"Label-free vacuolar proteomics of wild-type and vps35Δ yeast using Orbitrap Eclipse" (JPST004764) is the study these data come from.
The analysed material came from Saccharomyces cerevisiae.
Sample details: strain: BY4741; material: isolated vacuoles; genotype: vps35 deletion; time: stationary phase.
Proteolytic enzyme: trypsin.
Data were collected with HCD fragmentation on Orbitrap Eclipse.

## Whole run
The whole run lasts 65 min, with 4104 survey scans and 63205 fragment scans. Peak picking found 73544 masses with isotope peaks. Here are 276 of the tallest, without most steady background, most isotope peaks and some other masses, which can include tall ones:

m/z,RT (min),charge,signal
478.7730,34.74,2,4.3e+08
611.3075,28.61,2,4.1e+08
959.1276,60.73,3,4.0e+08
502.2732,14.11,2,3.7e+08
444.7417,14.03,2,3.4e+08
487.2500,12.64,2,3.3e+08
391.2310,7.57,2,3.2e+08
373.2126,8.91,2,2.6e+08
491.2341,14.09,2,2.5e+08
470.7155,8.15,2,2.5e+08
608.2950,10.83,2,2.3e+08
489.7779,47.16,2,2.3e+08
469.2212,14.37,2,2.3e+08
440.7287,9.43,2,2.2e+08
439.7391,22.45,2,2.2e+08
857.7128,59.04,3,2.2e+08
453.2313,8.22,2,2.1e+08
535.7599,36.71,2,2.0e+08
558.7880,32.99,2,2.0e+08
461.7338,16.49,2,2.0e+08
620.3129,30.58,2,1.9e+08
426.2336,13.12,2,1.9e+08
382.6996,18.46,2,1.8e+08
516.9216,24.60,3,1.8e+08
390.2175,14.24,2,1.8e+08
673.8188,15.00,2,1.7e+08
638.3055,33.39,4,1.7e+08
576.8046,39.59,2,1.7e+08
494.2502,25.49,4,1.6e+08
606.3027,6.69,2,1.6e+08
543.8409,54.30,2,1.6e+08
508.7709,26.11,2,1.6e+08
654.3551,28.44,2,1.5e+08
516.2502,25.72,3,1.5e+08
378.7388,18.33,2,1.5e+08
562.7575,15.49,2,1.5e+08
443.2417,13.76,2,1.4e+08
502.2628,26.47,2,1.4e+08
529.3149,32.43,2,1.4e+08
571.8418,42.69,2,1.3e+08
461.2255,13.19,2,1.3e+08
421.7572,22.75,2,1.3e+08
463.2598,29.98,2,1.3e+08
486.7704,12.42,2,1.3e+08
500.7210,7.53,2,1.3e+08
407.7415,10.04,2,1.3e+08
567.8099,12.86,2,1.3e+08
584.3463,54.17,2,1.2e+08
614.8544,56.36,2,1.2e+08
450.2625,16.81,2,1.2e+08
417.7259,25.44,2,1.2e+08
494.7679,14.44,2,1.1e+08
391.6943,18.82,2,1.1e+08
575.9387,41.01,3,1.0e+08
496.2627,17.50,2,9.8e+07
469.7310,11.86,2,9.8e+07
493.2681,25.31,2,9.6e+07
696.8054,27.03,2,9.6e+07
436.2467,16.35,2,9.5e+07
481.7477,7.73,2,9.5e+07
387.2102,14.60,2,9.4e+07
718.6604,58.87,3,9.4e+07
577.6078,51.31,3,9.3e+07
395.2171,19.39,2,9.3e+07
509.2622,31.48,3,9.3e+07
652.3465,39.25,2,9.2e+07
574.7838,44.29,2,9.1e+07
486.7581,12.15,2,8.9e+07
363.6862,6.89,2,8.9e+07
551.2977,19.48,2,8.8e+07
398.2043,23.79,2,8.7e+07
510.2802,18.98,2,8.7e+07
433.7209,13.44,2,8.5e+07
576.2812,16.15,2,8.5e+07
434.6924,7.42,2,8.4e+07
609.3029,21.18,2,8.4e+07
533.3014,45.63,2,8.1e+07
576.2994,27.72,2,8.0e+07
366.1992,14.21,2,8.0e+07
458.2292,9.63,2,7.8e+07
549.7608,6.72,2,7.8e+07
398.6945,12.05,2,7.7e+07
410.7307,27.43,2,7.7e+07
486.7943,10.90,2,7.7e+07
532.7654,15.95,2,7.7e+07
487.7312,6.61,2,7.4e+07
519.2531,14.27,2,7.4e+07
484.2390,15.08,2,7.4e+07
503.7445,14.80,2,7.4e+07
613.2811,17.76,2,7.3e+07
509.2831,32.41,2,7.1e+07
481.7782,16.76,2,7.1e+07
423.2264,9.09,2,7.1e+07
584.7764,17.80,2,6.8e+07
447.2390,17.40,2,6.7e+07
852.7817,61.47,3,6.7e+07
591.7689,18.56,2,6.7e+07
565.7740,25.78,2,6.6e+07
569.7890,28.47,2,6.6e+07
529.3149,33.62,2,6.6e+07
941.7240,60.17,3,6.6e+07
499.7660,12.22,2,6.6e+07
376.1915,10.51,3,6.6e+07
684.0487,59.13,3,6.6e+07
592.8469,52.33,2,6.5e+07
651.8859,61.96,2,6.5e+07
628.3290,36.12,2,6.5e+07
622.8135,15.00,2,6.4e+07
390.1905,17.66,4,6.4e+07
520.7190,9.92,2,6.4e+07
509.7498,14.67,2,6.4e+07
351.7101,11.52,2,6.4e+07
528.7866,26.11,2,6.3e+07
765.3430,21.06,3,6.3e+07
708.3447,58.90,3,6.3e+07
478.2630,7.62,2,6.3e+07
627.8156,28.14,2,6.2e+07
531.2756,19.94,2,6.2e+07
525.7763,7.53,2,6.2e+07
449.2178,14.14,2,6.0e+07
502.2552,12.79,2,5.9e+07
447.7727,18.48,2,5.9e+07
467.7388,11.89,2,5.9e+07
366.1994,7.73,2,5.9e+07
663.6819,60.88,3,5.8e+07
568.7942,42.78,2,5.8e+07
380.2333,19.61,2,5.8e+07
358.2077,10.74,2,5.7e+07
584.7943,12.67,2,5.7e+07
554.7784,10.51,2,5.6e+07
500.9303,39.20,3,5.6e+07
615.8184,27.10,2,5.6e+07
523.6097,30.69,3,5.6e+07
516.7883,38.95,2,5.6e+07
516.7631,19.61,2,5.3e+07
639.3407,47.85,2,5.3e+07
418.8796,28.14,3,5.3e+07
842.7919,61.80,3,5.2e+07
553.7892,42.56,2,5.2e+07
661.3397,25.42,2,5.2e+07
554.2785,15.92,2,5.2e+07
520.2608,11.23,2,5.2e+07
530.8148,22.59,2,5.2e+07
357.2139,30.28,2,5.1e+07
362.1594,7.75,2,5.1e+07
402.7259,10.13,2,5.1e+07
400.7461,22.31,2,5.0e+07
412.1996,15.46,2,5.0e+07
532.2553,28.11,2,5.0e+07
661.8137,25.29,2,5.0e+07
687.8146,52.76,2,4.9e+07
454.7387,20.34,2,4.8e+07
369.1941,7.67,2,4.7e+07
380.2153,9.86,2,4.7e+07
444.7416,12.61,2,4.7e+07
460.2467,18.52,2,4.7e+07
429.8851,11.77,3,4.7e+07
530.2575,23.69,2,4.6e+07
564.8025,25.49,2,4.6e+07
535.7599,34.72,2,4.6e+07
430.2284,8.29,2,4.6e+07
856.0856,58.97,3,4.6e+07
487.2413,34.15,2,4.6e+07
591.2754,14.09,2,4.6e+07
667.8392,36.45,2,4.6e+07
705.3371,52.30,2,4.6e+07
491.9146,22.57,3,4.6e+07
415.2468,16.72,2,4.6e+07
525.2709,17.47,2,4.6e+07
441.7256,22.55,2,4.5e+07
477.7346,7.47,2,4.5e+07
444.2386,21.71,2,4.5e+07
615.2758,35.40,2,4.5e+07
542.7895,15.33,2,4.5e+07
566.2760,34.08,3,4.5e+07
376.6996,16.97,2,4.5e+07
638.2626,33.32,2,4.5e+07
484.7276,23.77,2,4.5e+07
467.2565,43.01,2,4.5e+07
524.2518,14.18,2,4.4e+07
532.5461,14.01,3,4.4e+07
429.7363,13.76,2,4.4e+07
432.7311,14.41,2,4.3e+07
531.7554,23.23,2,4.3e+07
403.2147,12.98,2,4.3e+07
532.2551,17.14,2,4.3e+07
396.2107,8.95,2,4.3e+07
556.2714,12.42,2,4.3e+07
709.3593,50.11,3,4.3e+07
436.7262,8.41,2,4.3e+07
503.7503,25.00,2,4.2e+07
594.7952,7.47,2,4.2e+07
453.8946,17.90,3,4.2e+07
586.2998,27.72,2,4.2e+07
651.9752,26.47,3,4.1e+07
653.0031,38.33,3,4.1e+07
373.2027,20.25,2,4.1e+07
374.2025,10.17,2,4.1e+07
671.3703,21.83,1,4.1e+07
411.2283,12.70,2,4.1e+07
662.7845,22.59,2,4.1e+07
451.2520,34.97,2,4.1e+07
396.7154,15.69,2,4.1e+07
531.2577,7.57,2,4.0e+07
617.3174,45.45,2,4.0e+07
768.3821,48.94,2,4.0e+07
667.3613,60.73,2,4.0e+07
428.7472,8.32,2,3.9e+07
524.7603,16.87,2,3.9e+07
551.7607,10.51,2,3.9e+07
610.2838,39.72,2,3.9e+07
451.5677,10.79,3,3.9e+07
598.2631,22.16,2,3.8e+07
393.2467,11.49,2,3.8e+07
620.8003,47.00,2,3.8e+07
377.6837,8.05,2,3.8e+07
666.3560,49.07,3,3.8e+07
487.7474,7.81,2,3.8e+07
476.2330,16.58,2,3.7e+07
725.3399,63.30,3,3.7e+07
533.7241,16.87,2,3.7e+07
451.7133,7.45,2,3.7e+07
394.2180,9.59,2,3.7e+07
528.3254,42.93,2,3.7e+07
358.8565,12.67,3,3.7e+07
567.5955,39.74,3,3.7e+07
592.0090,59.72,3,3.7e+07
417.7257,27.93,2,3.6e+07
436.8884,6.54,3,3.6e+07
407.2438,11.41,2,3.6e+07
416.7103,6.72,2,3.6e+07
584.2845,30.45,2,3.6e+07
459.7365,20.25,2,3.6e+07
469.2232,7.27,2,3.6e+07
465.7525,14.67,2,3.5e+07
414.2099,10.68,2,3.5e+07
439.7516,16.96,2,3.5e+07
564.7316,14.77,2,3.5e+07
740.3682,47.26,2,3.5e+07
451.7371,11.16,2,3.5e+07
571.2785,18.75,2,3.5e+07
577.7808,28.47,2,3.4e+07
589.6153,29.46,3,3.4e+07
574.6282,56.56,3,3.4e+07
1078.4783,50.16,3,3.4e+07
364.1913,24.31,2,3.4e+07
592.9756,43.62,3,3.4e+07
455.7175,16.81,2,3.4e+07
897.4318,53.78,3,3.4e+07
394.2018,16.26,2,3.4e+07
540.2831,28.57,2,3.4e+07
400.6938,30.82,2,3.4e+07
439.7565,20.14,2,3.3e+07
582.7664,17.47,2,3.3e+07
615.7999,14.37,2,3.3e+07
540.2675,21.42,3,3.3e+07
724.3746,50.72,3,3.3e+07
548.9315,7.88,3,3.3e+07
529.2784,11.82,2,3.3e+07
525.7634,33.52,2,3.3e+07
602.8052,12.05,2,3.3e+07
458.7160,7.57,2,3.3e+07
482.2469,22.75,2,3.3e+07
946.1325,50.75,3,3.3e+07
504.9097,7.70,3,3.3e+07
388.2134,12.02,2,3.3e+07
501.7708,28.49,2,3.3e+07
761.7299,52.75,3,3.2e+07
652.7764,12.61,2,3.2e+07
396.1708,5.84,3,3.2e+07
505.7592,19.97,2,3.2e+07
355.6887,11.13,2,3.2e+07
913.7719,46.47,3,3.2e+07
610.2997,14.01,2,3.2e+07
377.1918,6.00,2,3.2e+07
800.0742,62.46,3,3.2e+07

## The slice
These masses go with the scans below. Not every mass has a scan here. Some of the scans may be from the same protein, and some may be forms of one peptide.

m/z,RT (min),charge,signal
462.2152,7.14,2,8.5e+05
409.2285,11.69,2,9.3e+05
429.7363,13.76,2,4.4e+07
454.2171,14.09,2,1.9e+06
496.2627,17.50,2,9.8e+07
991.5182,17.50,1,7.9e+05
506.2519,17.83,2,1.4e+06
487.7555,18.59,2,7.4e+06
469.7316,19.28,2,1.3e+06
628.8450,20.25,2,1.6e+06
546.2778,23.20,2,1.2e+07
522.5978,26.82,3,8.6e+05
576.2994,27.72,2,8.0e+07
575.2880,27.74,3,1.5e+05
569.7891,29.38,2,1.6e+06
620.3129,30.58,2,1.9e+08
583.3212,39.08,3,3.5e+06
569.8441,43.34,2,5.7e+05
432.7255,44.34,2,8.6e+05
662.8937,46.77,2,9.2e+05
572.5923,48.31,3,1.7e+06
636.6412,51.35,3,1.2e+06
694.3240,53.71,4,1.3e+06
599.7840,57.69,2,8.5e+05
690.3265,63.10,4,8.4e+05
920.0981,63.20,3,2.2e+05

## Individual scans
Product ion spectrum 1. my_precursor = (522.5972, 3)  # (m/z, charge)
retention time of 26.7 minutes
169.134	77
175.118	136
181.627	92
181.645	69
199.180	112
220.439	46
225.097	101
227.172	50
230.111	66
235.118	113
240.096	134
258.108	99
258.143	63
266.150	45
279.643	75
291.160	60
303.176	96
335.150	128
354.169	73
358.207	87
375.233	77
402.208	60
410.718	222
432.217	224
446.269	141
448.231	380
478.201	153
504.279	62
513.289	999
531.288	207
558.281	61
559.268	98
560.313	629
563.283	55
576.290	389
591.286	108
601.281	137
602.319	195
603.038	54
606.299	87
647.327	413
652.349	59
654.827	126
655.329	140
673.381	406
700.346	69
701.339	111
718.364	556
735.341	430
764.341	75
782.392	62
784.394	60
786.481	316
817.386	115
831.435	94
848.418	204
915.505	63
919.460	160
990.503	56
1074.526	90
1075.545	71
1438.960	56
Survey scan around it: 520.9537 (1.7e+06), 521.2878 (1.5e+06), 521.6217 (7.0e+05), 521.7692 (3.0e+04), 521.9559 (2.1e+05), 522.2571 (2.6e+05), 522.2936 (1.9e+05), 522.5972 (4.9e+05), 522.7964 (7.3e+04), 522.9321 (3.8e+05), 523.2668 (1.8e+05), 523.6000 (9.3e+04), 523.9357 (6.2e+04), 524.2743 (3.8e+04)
Proposed sequence: SGLPHNEIAAQIC[+57.0215]R
How sure: firm, 99%
Assigned peaks:
175.118: y1
335.150: y2
448.231: y3
576.290: y4
647.327: y5
718.364: y6
831.435: y7
1074.526: y9
654.827: y11 2+
258.143: b3
606.299: b6
735.341: b7
848.418: b8
919.460: b9
990.503: b10
558.281: y4-H2O
559.268: y4-NH3
701.339: y6-NH3
478.201: PHNE internal
591.286: PHNEI internal
655.329: y11 2+ 13C

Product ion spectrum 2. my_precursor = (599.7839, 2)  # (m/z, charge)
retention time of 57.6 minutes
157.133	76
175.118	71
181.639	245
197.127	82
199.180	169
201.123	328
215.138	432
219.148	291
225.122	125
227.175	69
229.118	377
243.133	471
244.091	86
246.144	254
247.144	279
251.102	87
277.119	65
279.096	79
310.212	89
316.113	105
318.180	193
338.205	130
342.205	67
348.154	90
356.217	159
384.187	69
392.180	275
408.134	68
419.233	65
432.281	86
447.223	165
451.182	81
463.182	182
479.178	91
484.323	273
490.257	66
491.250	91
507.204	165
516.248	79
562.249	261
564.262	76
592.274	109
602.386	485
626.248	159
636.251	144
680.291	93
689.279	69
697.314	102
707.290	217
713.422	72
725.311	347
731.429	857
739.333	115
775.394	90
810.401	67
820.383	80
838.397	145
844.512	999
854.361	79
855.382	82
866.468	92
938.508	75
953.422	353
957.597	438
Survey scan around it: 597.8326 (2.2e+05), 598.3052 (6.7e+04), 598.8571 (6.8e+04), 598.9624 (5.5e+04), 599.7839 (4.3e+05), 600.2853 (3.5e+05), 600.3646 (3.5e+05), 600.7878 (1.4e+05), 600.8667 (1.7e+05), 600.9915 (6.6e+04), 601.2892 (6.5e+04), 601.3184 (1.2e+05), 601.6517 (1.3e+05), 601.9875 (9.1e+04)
Proposed sequence: VFAEDYLDIN
How sure: firm, 99%
Assigned peaks:
246.144: y2
247.144: b2
318.180: b3
447.223: b4
562.249: b5
725.311: b6
838.397: b7
953.422: b8
229.118: y2-NH3
820.383: b7-H2O
219.148: a2
697.314: a6
810.401: a7
316.113: AED internal
348.154: FAE internal
392.180: DYL internal
463.182: FAED internal
479.178: AEDY internal
507.204: DYLD internal

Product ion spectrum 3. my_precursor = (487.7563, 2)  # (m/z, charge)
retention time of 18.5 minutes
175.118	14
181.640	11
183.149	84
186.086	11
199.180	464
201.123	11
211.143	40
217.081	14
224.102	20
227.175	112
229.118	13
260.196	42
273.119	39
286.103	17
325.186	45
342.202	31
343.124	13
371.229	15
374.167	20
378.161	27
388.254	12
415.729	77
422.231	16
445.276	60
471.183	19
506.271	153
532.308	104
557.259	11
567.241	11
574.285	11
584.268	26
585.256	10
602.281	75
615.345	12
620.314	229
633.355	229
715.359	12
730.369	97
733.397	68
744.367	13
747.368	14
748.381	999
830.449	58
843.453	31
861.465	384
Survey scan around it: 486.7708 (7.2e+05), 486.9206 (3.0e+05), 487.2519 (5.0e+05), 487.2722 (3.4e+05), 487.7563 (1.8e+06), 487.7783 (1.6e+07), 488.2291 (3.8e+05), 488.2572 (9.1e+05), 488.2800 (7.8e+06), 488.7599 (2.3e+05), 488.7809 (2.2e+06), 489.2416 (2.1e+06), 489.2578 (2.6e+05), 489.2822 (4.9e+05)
Proposed sequence: GSPINPYAR
How sure: firm, 99%
Assigned peaks:
175.118: y1
506.271: y4
620.314: y5
733.397: y6
830.449: y7
415.729: y7 2+
224.102: b3-H2O

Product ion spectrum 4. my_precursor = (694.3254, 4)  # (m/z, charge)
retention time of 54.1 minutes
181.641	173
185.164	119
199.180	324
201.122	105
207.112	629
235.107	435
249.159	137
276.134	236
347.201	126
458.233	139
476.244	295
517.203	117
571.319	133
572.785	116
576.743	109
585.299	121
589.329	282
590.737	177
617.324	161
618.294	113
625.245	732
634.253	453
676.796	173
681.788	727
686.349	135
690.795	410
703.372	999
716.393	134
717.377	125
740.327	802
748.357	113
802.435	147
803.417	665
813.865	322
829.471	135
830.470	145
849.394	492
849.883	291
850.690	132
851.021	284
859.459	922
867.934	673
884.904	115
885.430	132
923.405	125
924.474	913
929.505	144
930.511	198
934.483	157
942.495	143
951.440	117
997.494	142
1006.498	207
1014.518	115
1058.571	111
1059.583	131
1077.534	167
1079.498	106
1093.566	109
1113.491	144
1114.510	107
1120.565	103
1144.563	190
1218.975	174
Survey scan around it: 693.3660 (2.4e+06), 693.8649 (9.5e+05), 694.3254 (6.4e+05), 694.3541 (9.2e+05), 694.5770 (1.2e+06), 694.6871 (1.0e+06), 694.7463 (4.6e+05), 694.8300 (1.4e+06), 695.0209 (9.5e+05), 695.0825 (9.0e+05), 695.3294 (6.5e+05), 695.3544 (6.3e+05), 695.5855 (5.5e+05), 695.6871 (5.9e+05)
Proposed sequence: DVHDGHEENFSIVFAAM[+15.9949]GVNLETAR
How sure: firm, 99%
Assigned peaks:
347.201: y3
476.244: y4
589.329: y5
703.372: y6
802.435: y7
859.459: y8
1006.498: y9
1077.534: y10
517.203: b9 2+
590.737: b10 2+
634.253: b11 2+
690.795: b12 2+
740.327: b13 2+
813.865: b14 2+
849.394: b15 2+
884.904: b16 2+
458.233: y4-H2O
571.319: y5-H2O
686.349: y6-NH3
942.495: y9-CH4SO
625.245: b11-H2O 2+
681.788: b12-H2O 2+
201.122: SI internal
207.112: FS-CO internal
235.107: FS internal

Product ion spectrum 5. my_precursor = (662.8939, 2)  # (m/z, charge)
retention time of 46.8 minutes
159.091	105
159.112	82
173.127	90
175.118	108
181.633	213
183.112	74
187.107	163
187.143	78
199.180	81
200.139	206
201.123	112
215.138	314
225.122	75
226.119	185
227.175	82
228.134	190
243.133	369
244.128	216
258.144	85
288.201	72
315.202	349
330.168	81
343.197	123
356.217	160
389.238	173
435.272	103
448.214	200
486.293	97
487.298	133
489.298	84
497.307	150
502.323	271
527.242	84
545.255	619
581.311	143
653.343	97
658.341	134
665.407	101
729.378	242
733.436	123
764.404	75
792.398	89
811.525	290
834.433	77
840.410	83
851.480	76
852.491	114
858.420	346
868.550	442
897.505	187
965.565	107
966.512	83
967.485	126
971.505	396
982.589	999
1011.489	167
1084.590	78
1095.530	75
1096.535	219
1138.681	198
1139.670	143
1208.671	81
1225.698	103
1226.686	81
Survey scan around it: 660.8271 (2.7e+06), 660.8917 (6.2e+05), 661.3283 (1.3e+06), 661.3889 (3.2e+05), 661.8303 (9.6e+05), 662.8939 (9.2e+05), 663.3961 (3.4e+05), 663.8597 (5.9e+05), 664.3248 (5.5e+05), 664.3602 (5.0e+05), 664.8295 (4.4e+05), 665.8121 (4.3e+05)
Proposed sequence: VSGVNGPLVILEK
How sure: firm, 99%
Assigned peaks:
389.238: y3
502.323: y4
811.525: y7
868.550: y8
982.589: y9
1138.681: y11
187.107: b2
244.128: b3
343.197: b4
258.144: y2-H2O
965.565: y9-NH3
226.119: b3-H2O
159.112: a2
315.202: a4
356.217: ILE internal

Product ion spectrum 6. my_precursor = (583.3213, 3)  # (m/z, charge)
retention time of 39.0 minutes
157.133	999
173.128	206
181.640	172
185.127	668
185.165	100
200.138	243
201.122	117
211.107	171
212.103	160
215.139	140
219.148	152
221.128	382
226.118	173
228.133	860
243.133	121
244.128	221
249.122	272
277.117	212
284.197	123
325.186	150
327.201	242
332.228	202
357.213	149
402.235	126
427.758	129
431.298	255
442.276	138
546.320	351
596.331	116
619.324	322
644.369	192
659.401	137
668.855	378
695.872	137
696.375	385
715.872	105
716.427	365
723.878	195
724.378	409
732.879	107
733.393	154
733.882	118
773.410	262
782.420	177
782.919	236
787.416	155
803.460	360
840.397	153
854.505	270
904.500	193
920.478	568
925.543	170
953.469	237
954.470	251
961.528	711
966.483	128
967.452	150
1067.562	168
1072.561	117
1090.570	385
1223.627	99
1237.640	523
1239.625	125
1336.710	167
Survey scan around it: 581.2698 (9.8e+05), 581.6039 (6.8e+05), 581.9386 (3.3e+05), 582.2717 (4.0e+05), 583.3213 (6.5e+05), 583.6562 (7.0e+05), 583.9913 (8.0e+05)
Proposed sequence: AIVQVFEGTSGIDVK[+57.0215]K
How sure: tentative, 45%
Close rivals: AIVQVFEGTSGIDVKK[+57.0215] [speculative, 30%]
The peaks do not settle the modification site.
Assigned peaks for the leading candidate:
332.228: y2
431.298: y3
546.320: y4
659.401: y5
716.427: y6
803.460: y7
402.235: y7 2+
904.500: y8
961.528: y9
1090.570: y10
1237.640: y11
619.324: y11 2+
1336.710: y12
668.855: y12 2+
732.879: y13 2+
782.420: y14 2+
185.127: b2
284.197: b3
1072.561: y10-H2O
723.878: y13-H2O 2+
724.378: y13-NH3 2+
773.410: y14-H2O 2+
157.133: a2
200.138: VQ-CO internal
228.133: VQ internal
249.122: FE-CO internal
277.117: FE internal
327.201: VQV internal
782.919: y14 2+ 13C

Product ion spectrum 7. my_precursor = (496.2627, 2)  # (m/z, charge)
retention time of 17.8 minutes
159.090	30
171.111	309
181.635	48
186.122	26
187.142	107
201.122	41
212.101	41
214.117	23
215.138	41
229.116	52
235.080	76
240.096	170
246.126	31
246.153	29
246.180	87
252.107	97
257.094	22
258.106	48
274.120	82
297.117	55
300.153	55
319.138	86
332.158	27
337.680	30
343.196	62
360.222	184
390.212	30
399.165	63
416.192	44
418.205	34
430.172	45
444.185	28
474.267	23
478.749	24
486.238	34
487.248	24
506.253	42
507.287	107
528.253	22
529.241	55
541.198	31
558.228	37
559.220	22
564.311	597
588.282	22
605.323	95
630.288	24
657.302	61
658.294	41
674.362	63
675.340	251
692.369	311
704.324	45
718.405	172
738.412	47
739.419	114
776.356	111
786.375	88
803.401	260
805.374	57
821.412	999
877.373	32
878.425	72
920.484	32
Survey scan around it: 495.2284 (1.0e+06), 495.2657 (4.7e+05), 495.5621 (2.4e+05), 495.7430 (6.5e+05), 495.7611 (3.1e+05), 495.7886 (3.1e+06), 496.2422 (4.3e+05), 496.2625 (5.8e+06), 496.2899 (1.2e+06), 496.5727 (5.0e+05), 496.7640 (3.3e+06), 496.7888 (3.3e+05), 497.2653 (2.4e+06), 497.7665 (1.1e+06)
Proposed sequence: AVEQGFNVK
How sure: firm, 99%
Assigned peaks:
246.180: y2
360.222: y3
507.287: y4
564.311: y5
692.369: y6
821.412: y7
920.484: y8
171.111: b2
300.153: b3
343.196: y3-NH3
675.340: y6-NH3
803.401: y7-H2O
186.122: NV-CO internal
201.122: VE-CO internal
214.117: NV internal
229.116: VE internal
240.096: EQ-H2O internal
258.106: EQ internal
319.138: GFN internal
418.205: GFNV internal

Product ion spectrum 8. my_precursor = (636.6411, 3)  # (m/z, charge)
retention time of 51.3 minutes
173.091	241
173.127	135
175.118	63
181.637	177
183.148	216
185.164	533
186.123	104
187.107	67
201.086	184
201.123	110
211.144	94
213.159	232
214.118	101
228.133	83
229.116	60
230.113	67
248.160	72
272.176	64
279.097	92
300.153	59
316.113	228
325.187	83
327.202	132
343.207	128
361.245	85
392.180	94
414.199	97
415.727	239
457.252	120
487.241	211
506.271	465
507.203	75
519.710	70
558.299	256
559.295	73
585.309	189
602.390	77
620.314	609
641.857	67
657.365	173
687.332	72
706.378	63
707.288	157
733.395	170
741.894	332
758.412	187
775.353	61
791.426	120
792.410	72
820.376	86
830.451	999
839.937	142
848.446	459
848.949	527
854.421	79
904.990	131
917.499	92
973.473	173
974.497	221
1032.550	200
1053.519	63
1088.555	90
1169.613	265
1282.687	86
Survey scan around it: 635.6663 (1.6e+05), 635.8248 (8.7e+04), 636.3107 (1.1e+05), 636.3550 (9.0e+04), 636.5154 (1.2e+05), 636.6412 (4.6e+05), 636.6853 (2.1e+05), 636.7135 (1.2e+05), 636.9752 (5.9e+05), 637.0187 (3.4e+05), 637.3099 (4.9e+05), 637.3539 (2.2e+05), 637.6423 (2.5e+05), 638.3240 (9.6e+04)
Compared with scan 3, the neutral mass is about 933.40 Da heavier. Recurring here: scan 3's y1, y4, y5, y6, y7 and y7 2+.
Proposed sequence: AEDYLDINGSPINPYAR
How sure: firm, 99%
Assigned peaks:
175.118: y1
506.271: y4
620.314: y5
733.395: y6
830.451: y7
415.727: y7 2+
974.497: y9
1088.555: y10
854.421: y15 2+
201.086: b2
316.113: b3
707.288: b6
820.376: b7
706.378: y13-H2O 2+
173.091: a2
325.187: PIN internal
392.180: DYL internal

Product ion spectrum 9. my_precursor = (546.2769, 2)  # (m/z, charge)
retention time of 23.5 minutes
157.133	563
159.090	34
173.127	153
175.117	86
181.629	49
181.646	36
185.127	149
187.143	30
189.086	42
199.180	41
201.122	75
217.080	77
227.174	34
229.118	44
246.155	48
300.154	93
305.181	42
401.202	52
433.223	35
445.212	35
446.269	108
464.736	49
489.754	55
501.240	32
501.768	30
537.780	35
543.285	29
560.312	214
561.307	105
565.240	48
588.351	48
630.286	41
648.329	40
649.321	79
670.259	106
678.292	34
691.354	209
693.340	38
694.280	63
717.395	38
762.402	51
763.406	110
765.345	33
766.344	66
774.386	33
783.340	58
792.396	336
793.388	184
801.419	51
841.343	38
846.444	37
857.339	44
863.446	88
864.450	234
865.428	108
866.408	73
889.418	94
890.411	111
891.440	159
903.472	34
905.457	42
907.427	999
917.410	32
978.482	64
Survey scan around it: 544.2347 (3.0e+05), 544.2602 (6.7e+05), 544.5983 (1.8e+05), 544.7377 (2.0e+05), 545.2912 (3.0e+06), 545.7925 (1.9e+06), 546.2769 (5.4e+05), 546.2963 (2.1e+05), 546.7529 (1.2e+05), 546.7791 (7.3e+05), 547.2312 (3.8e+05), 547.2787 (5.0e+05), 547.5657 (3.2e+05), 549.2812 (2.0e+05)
Proposed sequence: AIDTMNSIAR
How sure: firm, 99%
Assigned peaks:
175.117: y1
246.155: y2
446.269: y4
560.312: y5
691.354: y6
792.396: y7
907.427: y8
185.127: b2
300.154: b3
401.202: b4
543.285: y5-NH3
774.386: y7-H2O
889.418: y8-H2O
890.411: y8-NH3
445.212: y8-H2O 2+
157.133: a2
173.127: SI-CO internal
189.086: DT-CO internal
201.122: SI internal
217.080: DT internal
229.118: ID internal

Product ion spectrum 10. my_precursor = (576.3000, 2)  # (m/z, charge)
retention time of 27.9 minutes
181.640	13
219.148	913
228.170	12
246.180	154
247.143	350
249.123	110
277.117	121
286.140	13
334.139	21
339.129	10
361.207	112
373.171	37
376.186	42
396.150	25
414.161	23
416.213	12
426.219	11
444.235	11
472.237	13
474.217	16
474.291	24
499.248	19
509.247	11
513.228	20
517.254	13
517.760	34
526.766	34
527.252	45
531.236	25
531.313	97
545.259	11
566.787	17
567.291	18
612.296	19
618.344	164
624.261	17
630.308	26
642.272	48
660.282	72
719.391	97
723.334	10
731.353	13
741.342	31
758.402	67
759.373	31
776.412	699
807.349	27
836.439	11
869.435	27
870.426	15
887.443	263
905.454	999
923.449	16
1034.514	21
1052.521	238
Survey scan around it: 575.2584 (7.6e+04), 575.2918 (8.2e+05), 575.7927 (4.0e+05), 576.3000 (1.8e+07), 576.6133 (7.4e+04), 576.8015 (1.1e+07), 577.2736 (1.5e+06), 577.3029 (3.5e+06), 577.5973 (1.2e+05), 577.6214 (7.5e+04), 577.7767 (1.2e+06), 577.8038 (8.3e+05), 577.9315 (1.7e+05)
Proposed sequence: VFEGTSGIDVK
How sure: firm, 99%
Assigned peaks:
246.180: y2
361.207: y3
474.291: y4
531.313: y5
618.344: y6
719.391: y7
776.412: y8
905.454: y9
1052.521: y10
526.766: y10 2+
247.143: b2
376.186: b3
228.170: y2-H2O
758.402: y8-H2O
887.443: y9-H2O
1034.514: y10-H2O
517.760: y10-H2O 2+
219.148: a2
567.291: precursor-H2O 2+
249.123: FE-CO internal
277.117: FE internal
286.140: GID internal
334.139: FEG internal
373.171: SGID internal

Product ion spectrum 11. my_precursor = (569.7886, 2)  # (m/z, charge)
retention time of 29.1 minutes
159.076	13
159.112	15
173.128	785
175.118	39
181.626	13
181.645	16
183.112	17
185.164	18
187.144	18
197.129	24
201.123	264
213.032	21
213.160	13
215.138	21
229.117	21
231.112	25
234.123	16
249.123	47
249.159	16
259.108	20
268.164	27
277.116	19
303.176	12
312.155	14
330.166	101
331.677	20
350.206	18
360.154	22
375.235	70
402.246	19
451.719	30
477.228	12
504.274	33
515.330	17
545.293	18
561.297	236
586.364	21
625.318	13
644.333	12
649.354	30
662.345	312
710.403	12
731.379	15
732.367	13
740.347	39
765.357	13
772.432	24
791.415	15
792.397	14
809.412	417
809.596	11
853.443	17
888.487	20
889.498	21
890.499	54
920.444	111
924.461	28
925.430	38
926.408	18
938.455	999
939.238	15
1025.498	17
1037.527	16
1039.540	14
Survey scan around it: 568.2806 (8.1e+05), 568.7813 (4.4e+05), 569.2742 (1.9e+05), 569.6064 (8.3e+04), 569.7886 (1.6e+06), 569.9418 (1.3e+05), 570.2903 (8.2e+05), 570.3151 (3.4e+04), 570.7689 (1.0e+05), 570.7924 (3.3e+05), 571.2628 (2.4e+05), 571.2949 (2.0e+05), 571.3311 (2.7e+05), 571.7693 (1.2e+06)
Proposed sequence: TVEFTGESLR
How sure: firm, 99%
Assigned peaks:
175.118: y1
375.235: y3
504.274: y4
561.297: y5
662.345: y6
331.677: y6 2+
809.412: y7
938.455: y8
1037.527: y9
201.123: b2
330.166: b3
477.228: b4
644.333: y6-H2O
920.444: y8-H2O
183.112: b2-H2O
312.155: b3-H2O
173.128: a2
159.076: TG internal
229.117: VE internal
231.112: FT-H2O internal
249.123: FT internal
259.108: EF-H2O internal
277.116: EF internal

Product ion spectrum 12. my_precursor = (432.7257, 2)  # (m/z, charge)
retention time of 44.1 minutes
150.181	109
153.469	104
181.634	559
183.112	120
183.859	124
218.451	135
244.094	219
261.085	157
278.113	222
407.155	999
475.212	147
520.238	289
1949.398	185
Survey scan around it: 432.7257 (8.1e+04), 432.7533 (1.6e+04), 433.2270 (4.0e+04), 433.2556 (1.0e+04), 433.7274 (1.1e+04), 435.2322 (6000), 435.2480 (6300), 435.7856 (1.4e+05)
Proposed sequence: YNEIVNL
How sure: good, 85%
Assigned peaks:
278.113: b2
407.155: b3
520.238: b4
261.085: b2-NH3
244.094: NE internal

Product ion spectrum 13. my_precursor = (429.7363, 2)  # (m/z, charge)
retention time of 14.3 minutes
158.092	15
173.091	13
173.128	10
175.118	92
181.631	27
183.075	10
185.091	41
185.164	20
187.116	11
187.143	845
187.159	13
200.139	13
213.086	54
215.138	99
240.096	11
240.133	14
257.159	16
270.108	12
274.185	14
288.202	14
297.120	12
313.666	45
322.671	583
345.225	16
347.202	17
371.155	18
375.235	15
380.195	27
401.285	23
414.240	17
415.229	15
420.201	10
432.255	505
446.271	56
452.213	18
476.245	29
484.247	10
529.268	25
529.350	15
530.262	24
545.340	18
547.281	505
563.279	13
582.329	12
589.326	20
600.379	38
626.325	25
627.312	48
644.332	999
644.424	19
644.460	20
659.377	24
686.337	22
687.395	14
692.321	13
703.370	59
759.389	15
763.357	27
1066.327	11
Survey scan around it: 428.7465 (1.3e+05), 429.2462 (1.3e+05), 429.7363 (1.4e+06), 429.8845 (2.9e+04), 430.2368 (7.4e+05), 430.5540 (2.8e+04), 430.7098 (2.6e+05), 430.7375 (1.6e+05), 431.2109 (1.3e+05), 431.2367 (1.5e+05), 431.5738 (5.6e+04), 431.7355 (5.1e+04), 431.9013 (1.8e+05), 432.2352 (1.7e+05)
Proposed sequence: TLPDGTVR
How sure: firm, 99%
Assigned peaks:
175.118: y1
274.185: y2
375.235: y3
432.255: y4
547.281: y5
644.332: y6
322.671: y6 2+
215.138: b2
158.092: y1-NH3
257.159: y2-NH3
414.240: y4-H2O
415.229: y4-NH3
529.268: y5-H2O
626.325: y6-H2O
627.312: y6-NH3
313.666: y6-H2O 2+
187.143: a2
185.091: PD-CO internal
213.086: PD internal
270.108: PDG internal
371.155: PDGT internal

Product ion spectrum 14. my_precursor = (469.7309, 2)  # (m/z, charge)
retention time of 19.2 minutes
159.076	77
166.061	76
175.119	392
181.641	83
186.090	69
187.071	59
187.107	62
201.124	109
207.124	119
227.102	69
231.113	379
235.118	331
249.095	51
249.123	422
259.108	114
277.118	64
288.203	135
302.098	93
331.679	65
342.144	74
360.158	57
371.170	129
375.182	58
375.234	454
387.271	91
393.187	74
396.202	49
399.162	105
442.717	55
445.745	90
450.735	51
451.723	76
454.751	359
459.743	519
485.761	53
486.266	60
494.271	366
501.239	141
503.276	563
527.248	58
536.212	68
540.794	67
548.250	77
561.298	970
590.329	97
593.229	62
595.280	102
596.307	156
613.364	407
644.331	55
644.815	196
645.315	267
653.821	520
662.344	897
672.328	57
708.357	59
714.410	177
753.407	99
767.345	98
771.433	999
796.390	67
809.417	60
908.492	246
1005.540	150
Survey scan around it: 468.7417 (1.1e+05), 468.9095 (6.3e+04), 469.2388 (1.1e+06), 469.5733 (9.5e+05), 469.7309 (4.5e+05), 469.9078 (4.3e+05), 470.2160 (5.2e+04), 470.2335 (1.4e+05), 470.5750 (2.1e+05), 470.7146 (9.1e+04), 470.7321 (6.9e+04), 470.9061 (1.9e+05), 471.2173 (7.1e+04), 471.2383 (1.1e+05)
Against scan 11, the neutral mass is about 200.12 Da lighter. Shared peaks include that scan's y1, y3, y5, y6, y6 2+ and y7. Moved by the same mass: scan 11's b4 to 277.118 (b2 here).
Proposed sequence: EFTGESLR
How sure: firm, 99%
Assigned peaks:
175.119: y1
288.203: y2
375.234: y3
561.298: y5
662.344: y6
331.679: y6 2+
809.417: y7
277.118: b2
486.266: y4-H2O
644.331: y6-H2O
645.315: y6-NH3
396.202: y7-H2O 2+
259.108: b2-H2O
360.158: b3-H2O
249.123: a2

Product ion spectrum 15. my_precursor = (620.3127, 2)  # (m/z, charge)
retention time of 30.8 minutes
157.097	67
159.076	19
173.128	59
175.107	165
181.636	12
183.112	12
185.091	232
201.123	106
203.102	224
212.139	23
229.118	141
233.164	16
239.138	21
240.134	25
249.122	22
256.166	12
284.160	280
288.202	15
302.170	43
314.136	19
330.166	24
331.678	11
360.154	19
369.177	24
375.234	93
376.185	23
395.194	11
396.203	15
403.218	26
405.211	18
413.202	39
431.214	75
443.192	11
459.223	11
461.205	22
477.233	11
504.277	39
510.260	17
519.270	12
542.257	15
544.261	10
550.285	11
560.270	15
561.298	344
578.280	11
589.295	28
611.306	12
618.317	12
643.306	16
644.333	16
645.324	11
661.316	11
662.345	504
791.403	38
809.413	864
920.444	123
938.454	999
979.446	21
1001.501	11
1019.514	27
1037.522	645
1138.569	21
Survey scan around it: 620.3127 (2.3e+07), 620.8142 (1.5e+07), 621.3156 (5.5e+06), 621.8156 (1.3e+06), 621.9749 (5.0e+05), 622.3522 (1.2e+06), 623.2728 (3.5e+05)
Relative to scan 11, this peptide measures about 101.05 Da heavier. The peaks in common include scan 11's y3, y4, y5, y6, y6 2+, y7, y8 and y9. Shifted by that mass: scan 11's b2 to 302.170 (b3 here), b3 to 431.214 (b4 here), b4 to 578.280 (b5 here).
Proposed sequence: TTVEFTGESLR
How sure: firm, 99%
Assigned peaks:
288.202: y2
375.234: y3
504.277: y4
561.298: y5
662.345: y6
331.678: y6 2+
809.413: y7
405.211: y7 2+
938.454: y8
1037.522: y9
519.270: y9 2+
1138.569: y10
203.102: b2
302.170: b3
431.214: b4
578.280: b5
644.333: y6-H2O
645.324: y6-NH3
791.403: y7-H2O
396.203: y7-H2O 2+
920.444: y8-H2O
1019.514: y9-H2O
510.260: y9-H2O 2+
185.091: b2-H2O
284.160: b3-H2O
413.202: b4-H2O
560.270: b5-H2O
661.316: b6-H2O
175.107: a2
403.218: a4
550.285: a5
611.306: precursor-H2O 2+
159.076: TG internal
173.128: TV-CO internal
183.112: TV-H2O internal
201.123: TV internal
229.118: VE internal
249.122: FT internal
330.166: TVE internal
376.185: VEF internal
477.233: TVEF internal

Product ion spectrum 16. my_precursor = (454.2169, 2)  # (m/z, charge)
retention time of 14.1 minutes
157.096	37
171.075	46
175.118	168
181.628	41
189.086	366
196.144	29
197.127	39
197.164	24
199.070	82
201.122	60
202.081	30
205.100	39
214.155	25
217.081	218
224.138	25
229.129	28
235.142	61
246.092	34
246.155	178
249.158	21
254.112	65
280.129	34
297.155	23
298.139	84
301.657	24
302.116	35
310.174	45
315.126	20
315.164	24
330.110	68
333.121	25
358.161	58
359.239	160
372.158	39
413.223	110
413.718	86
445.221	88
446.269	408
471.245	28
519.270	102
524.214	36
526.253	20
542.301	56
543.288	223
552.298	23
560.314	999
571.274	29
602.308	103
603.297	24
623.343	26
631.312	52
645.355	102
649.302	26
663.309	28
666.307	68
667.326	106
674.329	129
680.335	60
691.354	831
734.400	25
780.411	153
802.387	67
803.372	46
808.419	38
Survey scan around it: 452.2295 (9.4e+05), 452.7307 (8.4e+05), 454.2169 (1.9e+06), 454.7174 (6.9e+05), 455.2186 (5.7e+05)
Compared with scan 9, the neutral mass is about 184.12 Da lighter. Recurring here: that scan's y1, y2, y4, y5 and y6. Shifted by that mass: scan 9's b4 to 217.081 (b2 here).
Proposed sequence: DTMNSIAR
How sure: firm, 99%
Assigned peaks:
175.118: y1
246.155: y2
359.239: y3
446.269: y4
560.314: y5
691.354: y6
217.081: b2
229.129: y2-NH3
542.301: y5-H2O
543.288: y5-NH3
674.329: y6-NH3
199.070: b2-H2O
330.110: b3-H2O
189.086: a2
201.122: SI internal
202.081: NS internal
246.092: MN internal
297.155: NSI-H2O internal
315.164: NSI internal
333.121: MNS internal

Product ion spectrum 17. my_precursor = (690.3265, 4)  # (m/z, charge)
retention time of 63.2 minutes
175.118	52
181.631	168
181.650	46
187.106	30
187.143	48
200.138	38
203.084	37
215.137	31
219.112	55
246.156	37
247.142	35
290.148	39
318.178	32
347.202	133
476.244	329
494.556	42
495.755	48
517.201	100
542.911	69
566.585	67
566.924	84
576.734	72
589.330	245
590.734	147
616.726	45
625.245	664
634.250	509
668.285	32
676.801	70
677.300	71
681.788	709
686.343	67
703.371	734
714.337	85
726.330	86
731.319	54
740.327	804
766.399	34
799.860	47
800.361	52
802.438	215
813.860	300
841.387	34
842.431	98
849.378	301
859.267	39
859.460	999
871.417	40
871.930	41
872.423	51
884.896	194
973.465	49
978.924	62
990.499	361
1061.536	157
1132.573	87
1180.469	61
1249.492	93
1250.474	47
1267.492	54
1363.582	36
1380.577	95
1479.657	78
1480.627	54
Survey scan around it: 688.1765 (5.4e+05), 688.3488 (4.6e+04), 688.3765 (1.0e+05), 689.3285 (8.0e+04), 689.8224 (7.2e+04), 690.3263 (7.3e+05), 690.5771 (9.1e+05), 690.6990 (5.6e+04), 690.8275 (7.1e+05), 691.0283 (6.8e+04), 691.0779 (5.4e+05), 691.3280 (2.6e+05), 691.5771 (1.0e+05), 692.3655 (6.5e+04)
Against scan 4, this peptide measures about 16.00 Da lighter. Shared peaks include that scan's b15 2+, b16 2+, y3, y4, y5, y6, y7 and y8. Moved by the same mass: scan 4's y9 to 990.499, y10 to 1061.536.
Proposed sequence: DVHDGHEENFSIVFAAMGVNLETAR
How sure: firm, 99%
Assigned peaks:
175.118: y1
246.156: y2
347.202: y3
476.244: y4
589.330: y5
703.371: y6
802.438: y7
859.460: y8
990.499: y9
495.755: y9 2+
1061.536: y10
1132.573: y11
517.201: b9 2+
1180.469: b10
590.734: b10 2+
1267.492: b11
634.250: b11 2+
1380.577: b12
1479.657: b13
740.327: b13 2+
813.860: b14 2+
542.911: b14 3+
849.378: b15 2+
566.585: b15 3+
884.896: b16 2+
978.924: b18 2+
686.343: y6-NH3
842.431: y8-NH3
973.465: y9-NH3
1249.492: b11-H2O
1250.474: b11-NH3
625.245: b11-H2O 2+
681.788: b12-H2O 2+
731.319: b13-H2O 2+
187.106: a2
203.084: AM internal
219.112: FA internal
247.142: VF internal
290.148: FAA internal
318.178: VFA internal
566.924: b15 3+ 13C

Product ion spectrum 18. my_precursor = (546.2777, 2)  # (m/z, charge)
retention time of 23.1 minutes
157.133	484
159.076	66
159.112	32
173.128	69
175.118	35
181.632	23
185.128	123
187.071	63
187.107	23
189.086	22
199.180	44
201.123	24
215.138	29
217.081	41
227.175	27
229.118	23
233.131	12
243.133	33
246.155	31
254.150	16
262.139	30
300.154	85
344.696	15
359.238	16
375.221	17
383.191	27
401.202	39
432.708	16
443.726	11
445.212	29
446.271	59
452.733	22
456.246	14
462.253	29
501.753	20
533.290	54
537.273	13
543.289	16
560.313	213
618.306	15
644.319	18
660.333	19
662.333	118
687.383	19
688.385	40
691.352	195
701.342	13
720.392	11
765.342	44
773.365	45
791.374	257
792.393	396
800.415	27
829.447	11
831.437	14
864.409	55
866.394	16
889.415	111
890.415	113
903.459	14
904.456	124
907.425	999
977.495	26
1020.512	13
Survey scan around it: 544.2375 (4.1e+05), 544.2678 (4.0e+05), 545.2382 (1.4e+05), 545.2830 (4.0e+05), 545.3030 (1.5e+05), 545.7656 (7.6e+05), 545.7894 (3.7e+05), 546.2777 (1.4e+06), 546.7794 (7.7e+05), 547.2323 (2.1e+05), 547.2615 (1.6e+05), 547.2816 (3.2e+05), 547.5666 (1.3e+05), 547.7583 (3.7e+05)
Same precursor as scan 9 and at about the same time. The peaks in common include scan 9's b4, y1, y2, y4, y5, y6, y7 and y8.
Proposed sequence: AIDTMNSIAR
How sure: firm, 99%
Assigned peaks:
175.118: y1
246.155: y2
359.238: y3
446.271: y4
560.313: y5
691.352: y6
792.393: y7
907.425: y8
1020.512: y9
185.128: b2
300.154: b3
401.202: b4
543.289: y5-NH3
889.415: y8-H2O
445.212: y8-H2O 2+
501.753: y9-H2O 2+
383.191: b4-H2O
157.133: a2
537.273: precursor-H2O 2+
173.128: SI-CO internal
189.086: DT-CO internal
201.123: SI internal
217.081: DT internal
229.118: ID internal
890.415: y8-H2O 13C

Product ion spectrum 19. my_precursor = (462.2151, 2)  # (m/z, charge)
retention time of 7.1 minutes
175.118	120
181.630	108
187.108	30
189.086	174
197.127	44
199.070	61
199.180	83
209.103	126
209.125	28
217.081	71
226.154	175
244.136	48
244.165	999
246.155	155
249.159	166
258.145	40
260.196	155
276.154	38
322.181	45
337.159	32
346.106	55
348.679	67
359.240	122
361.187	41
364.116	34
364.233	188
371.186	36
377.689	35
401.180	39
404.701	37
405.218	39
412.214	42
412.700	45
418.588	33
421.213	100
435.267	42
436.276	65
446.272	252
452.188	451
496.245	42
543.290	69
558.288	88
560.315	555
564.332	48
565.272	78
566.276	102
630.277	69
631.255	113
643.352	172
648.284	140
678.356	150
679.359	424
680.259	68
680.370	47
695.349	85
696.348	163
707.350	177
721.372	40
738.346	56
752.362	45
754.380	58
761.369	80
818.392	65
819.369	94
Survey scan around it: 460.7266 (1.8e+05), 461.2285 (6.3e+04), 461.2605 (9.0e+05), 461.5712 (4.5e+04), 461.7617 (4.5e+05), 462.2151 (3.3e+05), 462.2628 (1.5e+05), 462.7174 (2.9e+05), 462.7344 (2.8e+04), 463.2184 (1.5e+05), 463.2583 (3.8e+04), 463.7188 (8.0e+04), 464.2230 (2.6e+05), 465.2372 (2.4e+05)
Against scan 16, the neutral mass is about 16.00 Da heavier. The peaks in common include that scan's b2, y1, y2, y3, y4 and y5. Shifted by that mass: scan 16's y6 to 707.350.
Proposed sequence: DTM[+15.9949]NSIAR
How sure: firm, 99%
Assigned peaks:
175.118: y1
246.155: y2
359.240: y3
446.272: y4
560.315: y5
707.350: y6
404.701: y7 2+
217.081: b2
364.116: b3
543.290: y5-NH3
643.352: y6-CH4SO
199.070: b2-H2O
346.106: b3-H2O
189.086: a2

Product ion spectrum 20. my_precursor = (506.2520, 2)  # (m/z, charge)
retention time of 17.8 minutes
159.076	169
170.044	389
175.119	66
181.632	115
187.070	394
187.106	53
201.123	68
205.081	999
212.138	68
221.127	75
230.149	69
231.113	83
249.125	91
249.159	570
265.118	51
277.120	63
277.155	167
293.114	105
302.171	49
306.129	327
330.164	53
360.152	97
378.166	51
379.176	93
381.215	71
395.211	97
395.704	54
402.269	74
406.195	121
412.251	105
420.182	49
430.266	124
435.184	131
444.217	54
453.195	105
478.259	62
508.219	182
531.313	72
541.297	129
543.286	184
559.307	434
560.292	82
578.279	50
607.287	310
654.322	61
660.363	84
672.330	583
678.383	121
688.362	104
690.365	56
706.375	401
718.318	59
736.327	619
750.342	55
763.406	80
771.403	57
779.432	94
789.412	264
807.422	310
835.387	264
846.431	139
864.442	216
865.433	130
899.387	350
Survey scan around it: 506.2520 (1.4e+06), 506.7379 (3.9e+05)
Proposed sequence: KTTVEFTGE
How sure: firm, 99%
Assigned peaks:
205.081: y2
306.129: y3
453.195: y4
230.149: b2
430.266: b4
559.307: b5
706.375: b6
807.422: b7
864.442: b8
187.070: y2-H2O
435.184: y4-H2O
212.138: b2-H2O
412.251: b4-H2O
541.297: b5-H2O
688.362: b6-H2O
789.412: b7-H2O
395.211: b7-H2O 2+
395.704: b7-NH3 2+
846.431: b8-H2O
402.269: a4
531.313: a5
678.383: a6
779.432: a7
159.076: TG internal
201.123: TV internal
221.127: FT-CO internal
231.113: FT-H2O internal
249.125: FT internal
302.171: TTV internal
330.164: TVE internal
360.152: EFT-H2O internal
378.166: EFT internal

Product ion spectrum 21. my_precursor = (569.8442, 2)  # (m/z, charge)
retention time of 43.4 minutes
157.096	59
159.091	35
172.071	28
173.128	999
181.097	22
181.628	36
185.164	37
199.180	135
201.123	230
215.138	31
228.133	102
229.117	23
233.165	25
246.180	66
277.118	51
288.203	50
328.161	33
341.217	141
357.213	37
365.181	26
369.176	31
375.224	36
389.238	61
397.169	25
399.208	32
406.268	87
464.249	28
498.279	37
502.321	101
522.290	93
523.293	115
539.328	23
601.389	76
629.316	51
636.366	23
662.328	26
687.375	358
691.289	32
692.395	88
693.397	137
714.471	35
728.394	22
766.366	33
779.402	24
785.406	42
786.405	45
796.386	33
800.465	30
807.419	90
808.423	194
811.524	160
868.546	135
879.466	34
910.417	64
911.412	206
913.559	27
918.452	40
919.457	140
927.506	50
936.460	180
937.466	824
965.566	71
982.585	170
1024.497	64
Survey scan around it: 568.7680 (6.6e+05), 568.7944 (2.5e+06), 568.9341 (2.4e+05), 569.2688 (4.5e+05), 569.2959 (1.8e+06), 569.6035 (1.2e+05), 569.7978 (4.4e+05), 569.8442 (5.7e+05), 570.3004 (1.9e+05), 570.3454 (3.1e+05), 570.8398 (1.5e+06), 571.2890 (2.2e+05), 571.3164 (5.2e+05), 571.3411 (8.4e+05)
Relative to scan 5, this peptide measures about 186.10 Da lighter. The peaks in common include that scan's y3, y4, y7, y8 and y9. Shifted by that mass: that scan's b4 to 157.096 (b2 here).
Proposed sequence: GVNGPLVILEK
How sure: firm, 99%
Assigned peaks:
389.238: y3
502.321: y4
601.389: y5
714.471: y6
811.524: y7
406.268: y7 2+
868.546: y8
982.585: y9
157.096: b2
328.161: b4
965.566: y9-NH3

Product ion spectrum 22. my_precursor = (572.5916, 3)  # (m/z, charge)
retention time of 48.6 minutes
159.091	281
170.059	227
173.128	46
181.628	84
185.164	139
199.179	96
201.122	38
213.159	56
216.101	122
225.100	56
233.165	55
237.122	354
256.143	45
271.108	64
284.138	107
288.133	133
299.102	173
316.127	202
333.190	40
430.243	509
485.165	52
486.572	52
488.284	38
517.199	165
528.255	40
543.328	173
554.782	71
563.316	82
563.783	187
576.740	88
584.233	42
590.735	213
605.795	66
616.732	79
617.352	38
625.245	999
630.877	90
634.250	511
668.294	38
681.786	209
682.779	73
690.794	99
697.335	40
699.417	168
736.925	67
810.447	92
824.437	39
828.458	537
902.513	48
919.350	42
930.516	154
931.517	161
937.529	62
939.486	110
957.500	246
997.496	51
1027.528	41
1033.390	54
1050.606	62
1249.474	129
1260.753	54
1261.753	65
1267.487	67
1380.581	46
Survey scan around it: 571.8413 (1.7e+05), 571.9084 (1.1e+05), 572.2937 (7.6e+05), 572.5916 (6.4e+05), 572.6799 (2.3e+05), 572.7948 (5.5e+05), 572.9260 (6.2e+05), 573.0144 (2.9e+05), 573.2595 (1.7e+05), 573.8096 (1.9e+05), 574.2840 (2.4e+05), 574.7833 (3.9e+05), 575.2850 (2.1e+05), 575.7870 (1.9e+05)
Against scan 17, the neutral mass is about 1042.52 Da lighter. Shared peaks include scan 17's b9 2+, b10 2+, b11, b11 2+ and b12.
Proposed sequence: DVHDGHEENFSIVFA
How sure: fair, 80%
Assigned peaks:
237.122: y2
919.350: b8
1033.390: b9
517.199: b9 2+
590.735: b10 2+
1267.487: b11
634.250: b11 2+
1380.581: b12
690.794: b12 2+
1249.474: b11-H2O
625.245: b11-H2O 2+
681.786: b12-H2O 2+

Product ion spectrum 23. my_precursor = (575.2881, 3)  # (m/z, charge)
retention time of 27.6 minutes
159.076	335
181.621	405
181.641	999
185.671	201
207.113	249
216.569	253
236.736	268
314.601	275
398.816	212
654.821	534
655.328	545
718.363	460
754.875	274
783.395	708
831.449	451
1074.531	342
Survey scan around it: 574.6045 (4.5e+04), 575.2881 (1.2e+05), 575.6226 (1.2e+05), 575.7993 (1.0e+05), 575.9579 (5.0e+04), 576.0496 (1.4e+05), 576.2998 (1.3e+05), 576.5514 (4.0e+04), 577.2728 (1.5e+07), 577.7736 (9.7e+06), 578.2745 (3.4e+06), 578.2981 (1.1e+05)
Relative to scan 1, this peptide measures about 158.07 Da heavier. Recurring here: that scan's y6, y7, y9 and y11 2+.
Proposed sequence: SASGLPHNEIAAQIC[+57.0215]R
How sure: good, 90%
Assigned peaks:
718.363: y6
831.449: y7
1074.531: y9
654.821: y11 2+
783.395: y14 2+
159.076: b2
655.328: y11 2+ 13C

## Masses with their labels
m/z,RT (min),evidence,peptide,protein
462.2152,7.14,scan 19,DTM[+15.9949]NSIAR,VMA2
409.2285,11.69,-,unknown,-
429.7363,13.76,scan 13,TLPDGTVR,VMA2
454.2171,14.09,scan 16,DTMNSIAR,VMA2
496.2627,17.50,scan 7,AVEQGFNVK,VMA2
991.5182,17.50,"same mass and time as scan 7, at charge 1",AVEQGFNVK,VMA2
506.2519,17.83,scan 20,KTTVEFTGE,VMA2
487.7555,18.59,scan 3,GSPINPYAR,VMA2
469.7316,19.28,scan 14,EFTGESLR,VMA2
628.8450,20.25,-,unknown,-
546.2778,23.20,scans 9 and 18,AIDTMNSIAR,VMA2
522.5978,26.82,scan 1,SGLPHNEIAAQIC[+57.0215]R,VMA2
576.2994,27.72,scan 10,VFEGTSGIDVK,VMA2
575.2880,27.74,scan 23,SASGLPHNEIAAQIC[+57.0215]R,VMA2
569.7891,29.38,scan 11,TVEFTGESLR,VMA2
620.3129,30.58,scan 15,TTVEFTGESLR,VMA2
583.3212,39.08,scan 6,AIVQVFEGTSGIDVK[+57.0215]K (only a guess),"VMA2, if the peptide is right"
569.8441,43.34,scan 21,GVNGPLVILEK,VMA2
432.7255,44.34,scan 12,YNEIVNL,VMA2
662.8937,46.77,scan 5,VSGVNGPLVILEK,VMA2
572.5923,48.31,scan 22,DVHDGHEENFSIVFA (uncertain),"VMA2, if the peptide is right"
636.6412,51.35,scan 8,AEDYLDINGSPINPYAR,VMA2
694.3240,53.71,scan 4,DVHDGHEENFSIVFAAM[+15.9949]GVNLETAR,VMA2
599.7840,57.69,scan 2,VFAEDYLDIN,VMA2
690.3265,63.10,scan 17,DVHDGHEENFSIVFAAMGVNLETAR,VMA2
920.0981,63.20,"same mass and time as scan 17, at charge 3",DVHDGHEENFSIVFAAMGVNLETAR,VMA2

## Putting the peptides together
- Scans 1, 2, 3, 4, 5, 7, 8, 9, 10, 11, 12, 13, 14, 15, 16, 17, 18, 19, 20, 21 and 23: 18 peptides of V-type proton ATPase subunit B (VMA2, P16140). These scans cover residues 15-23, 31-43, 49-63, 79-101, 126-144, 157-166, 174-189 and 199-223 of its 517 residues. Scans 6 and 22 may belong here too.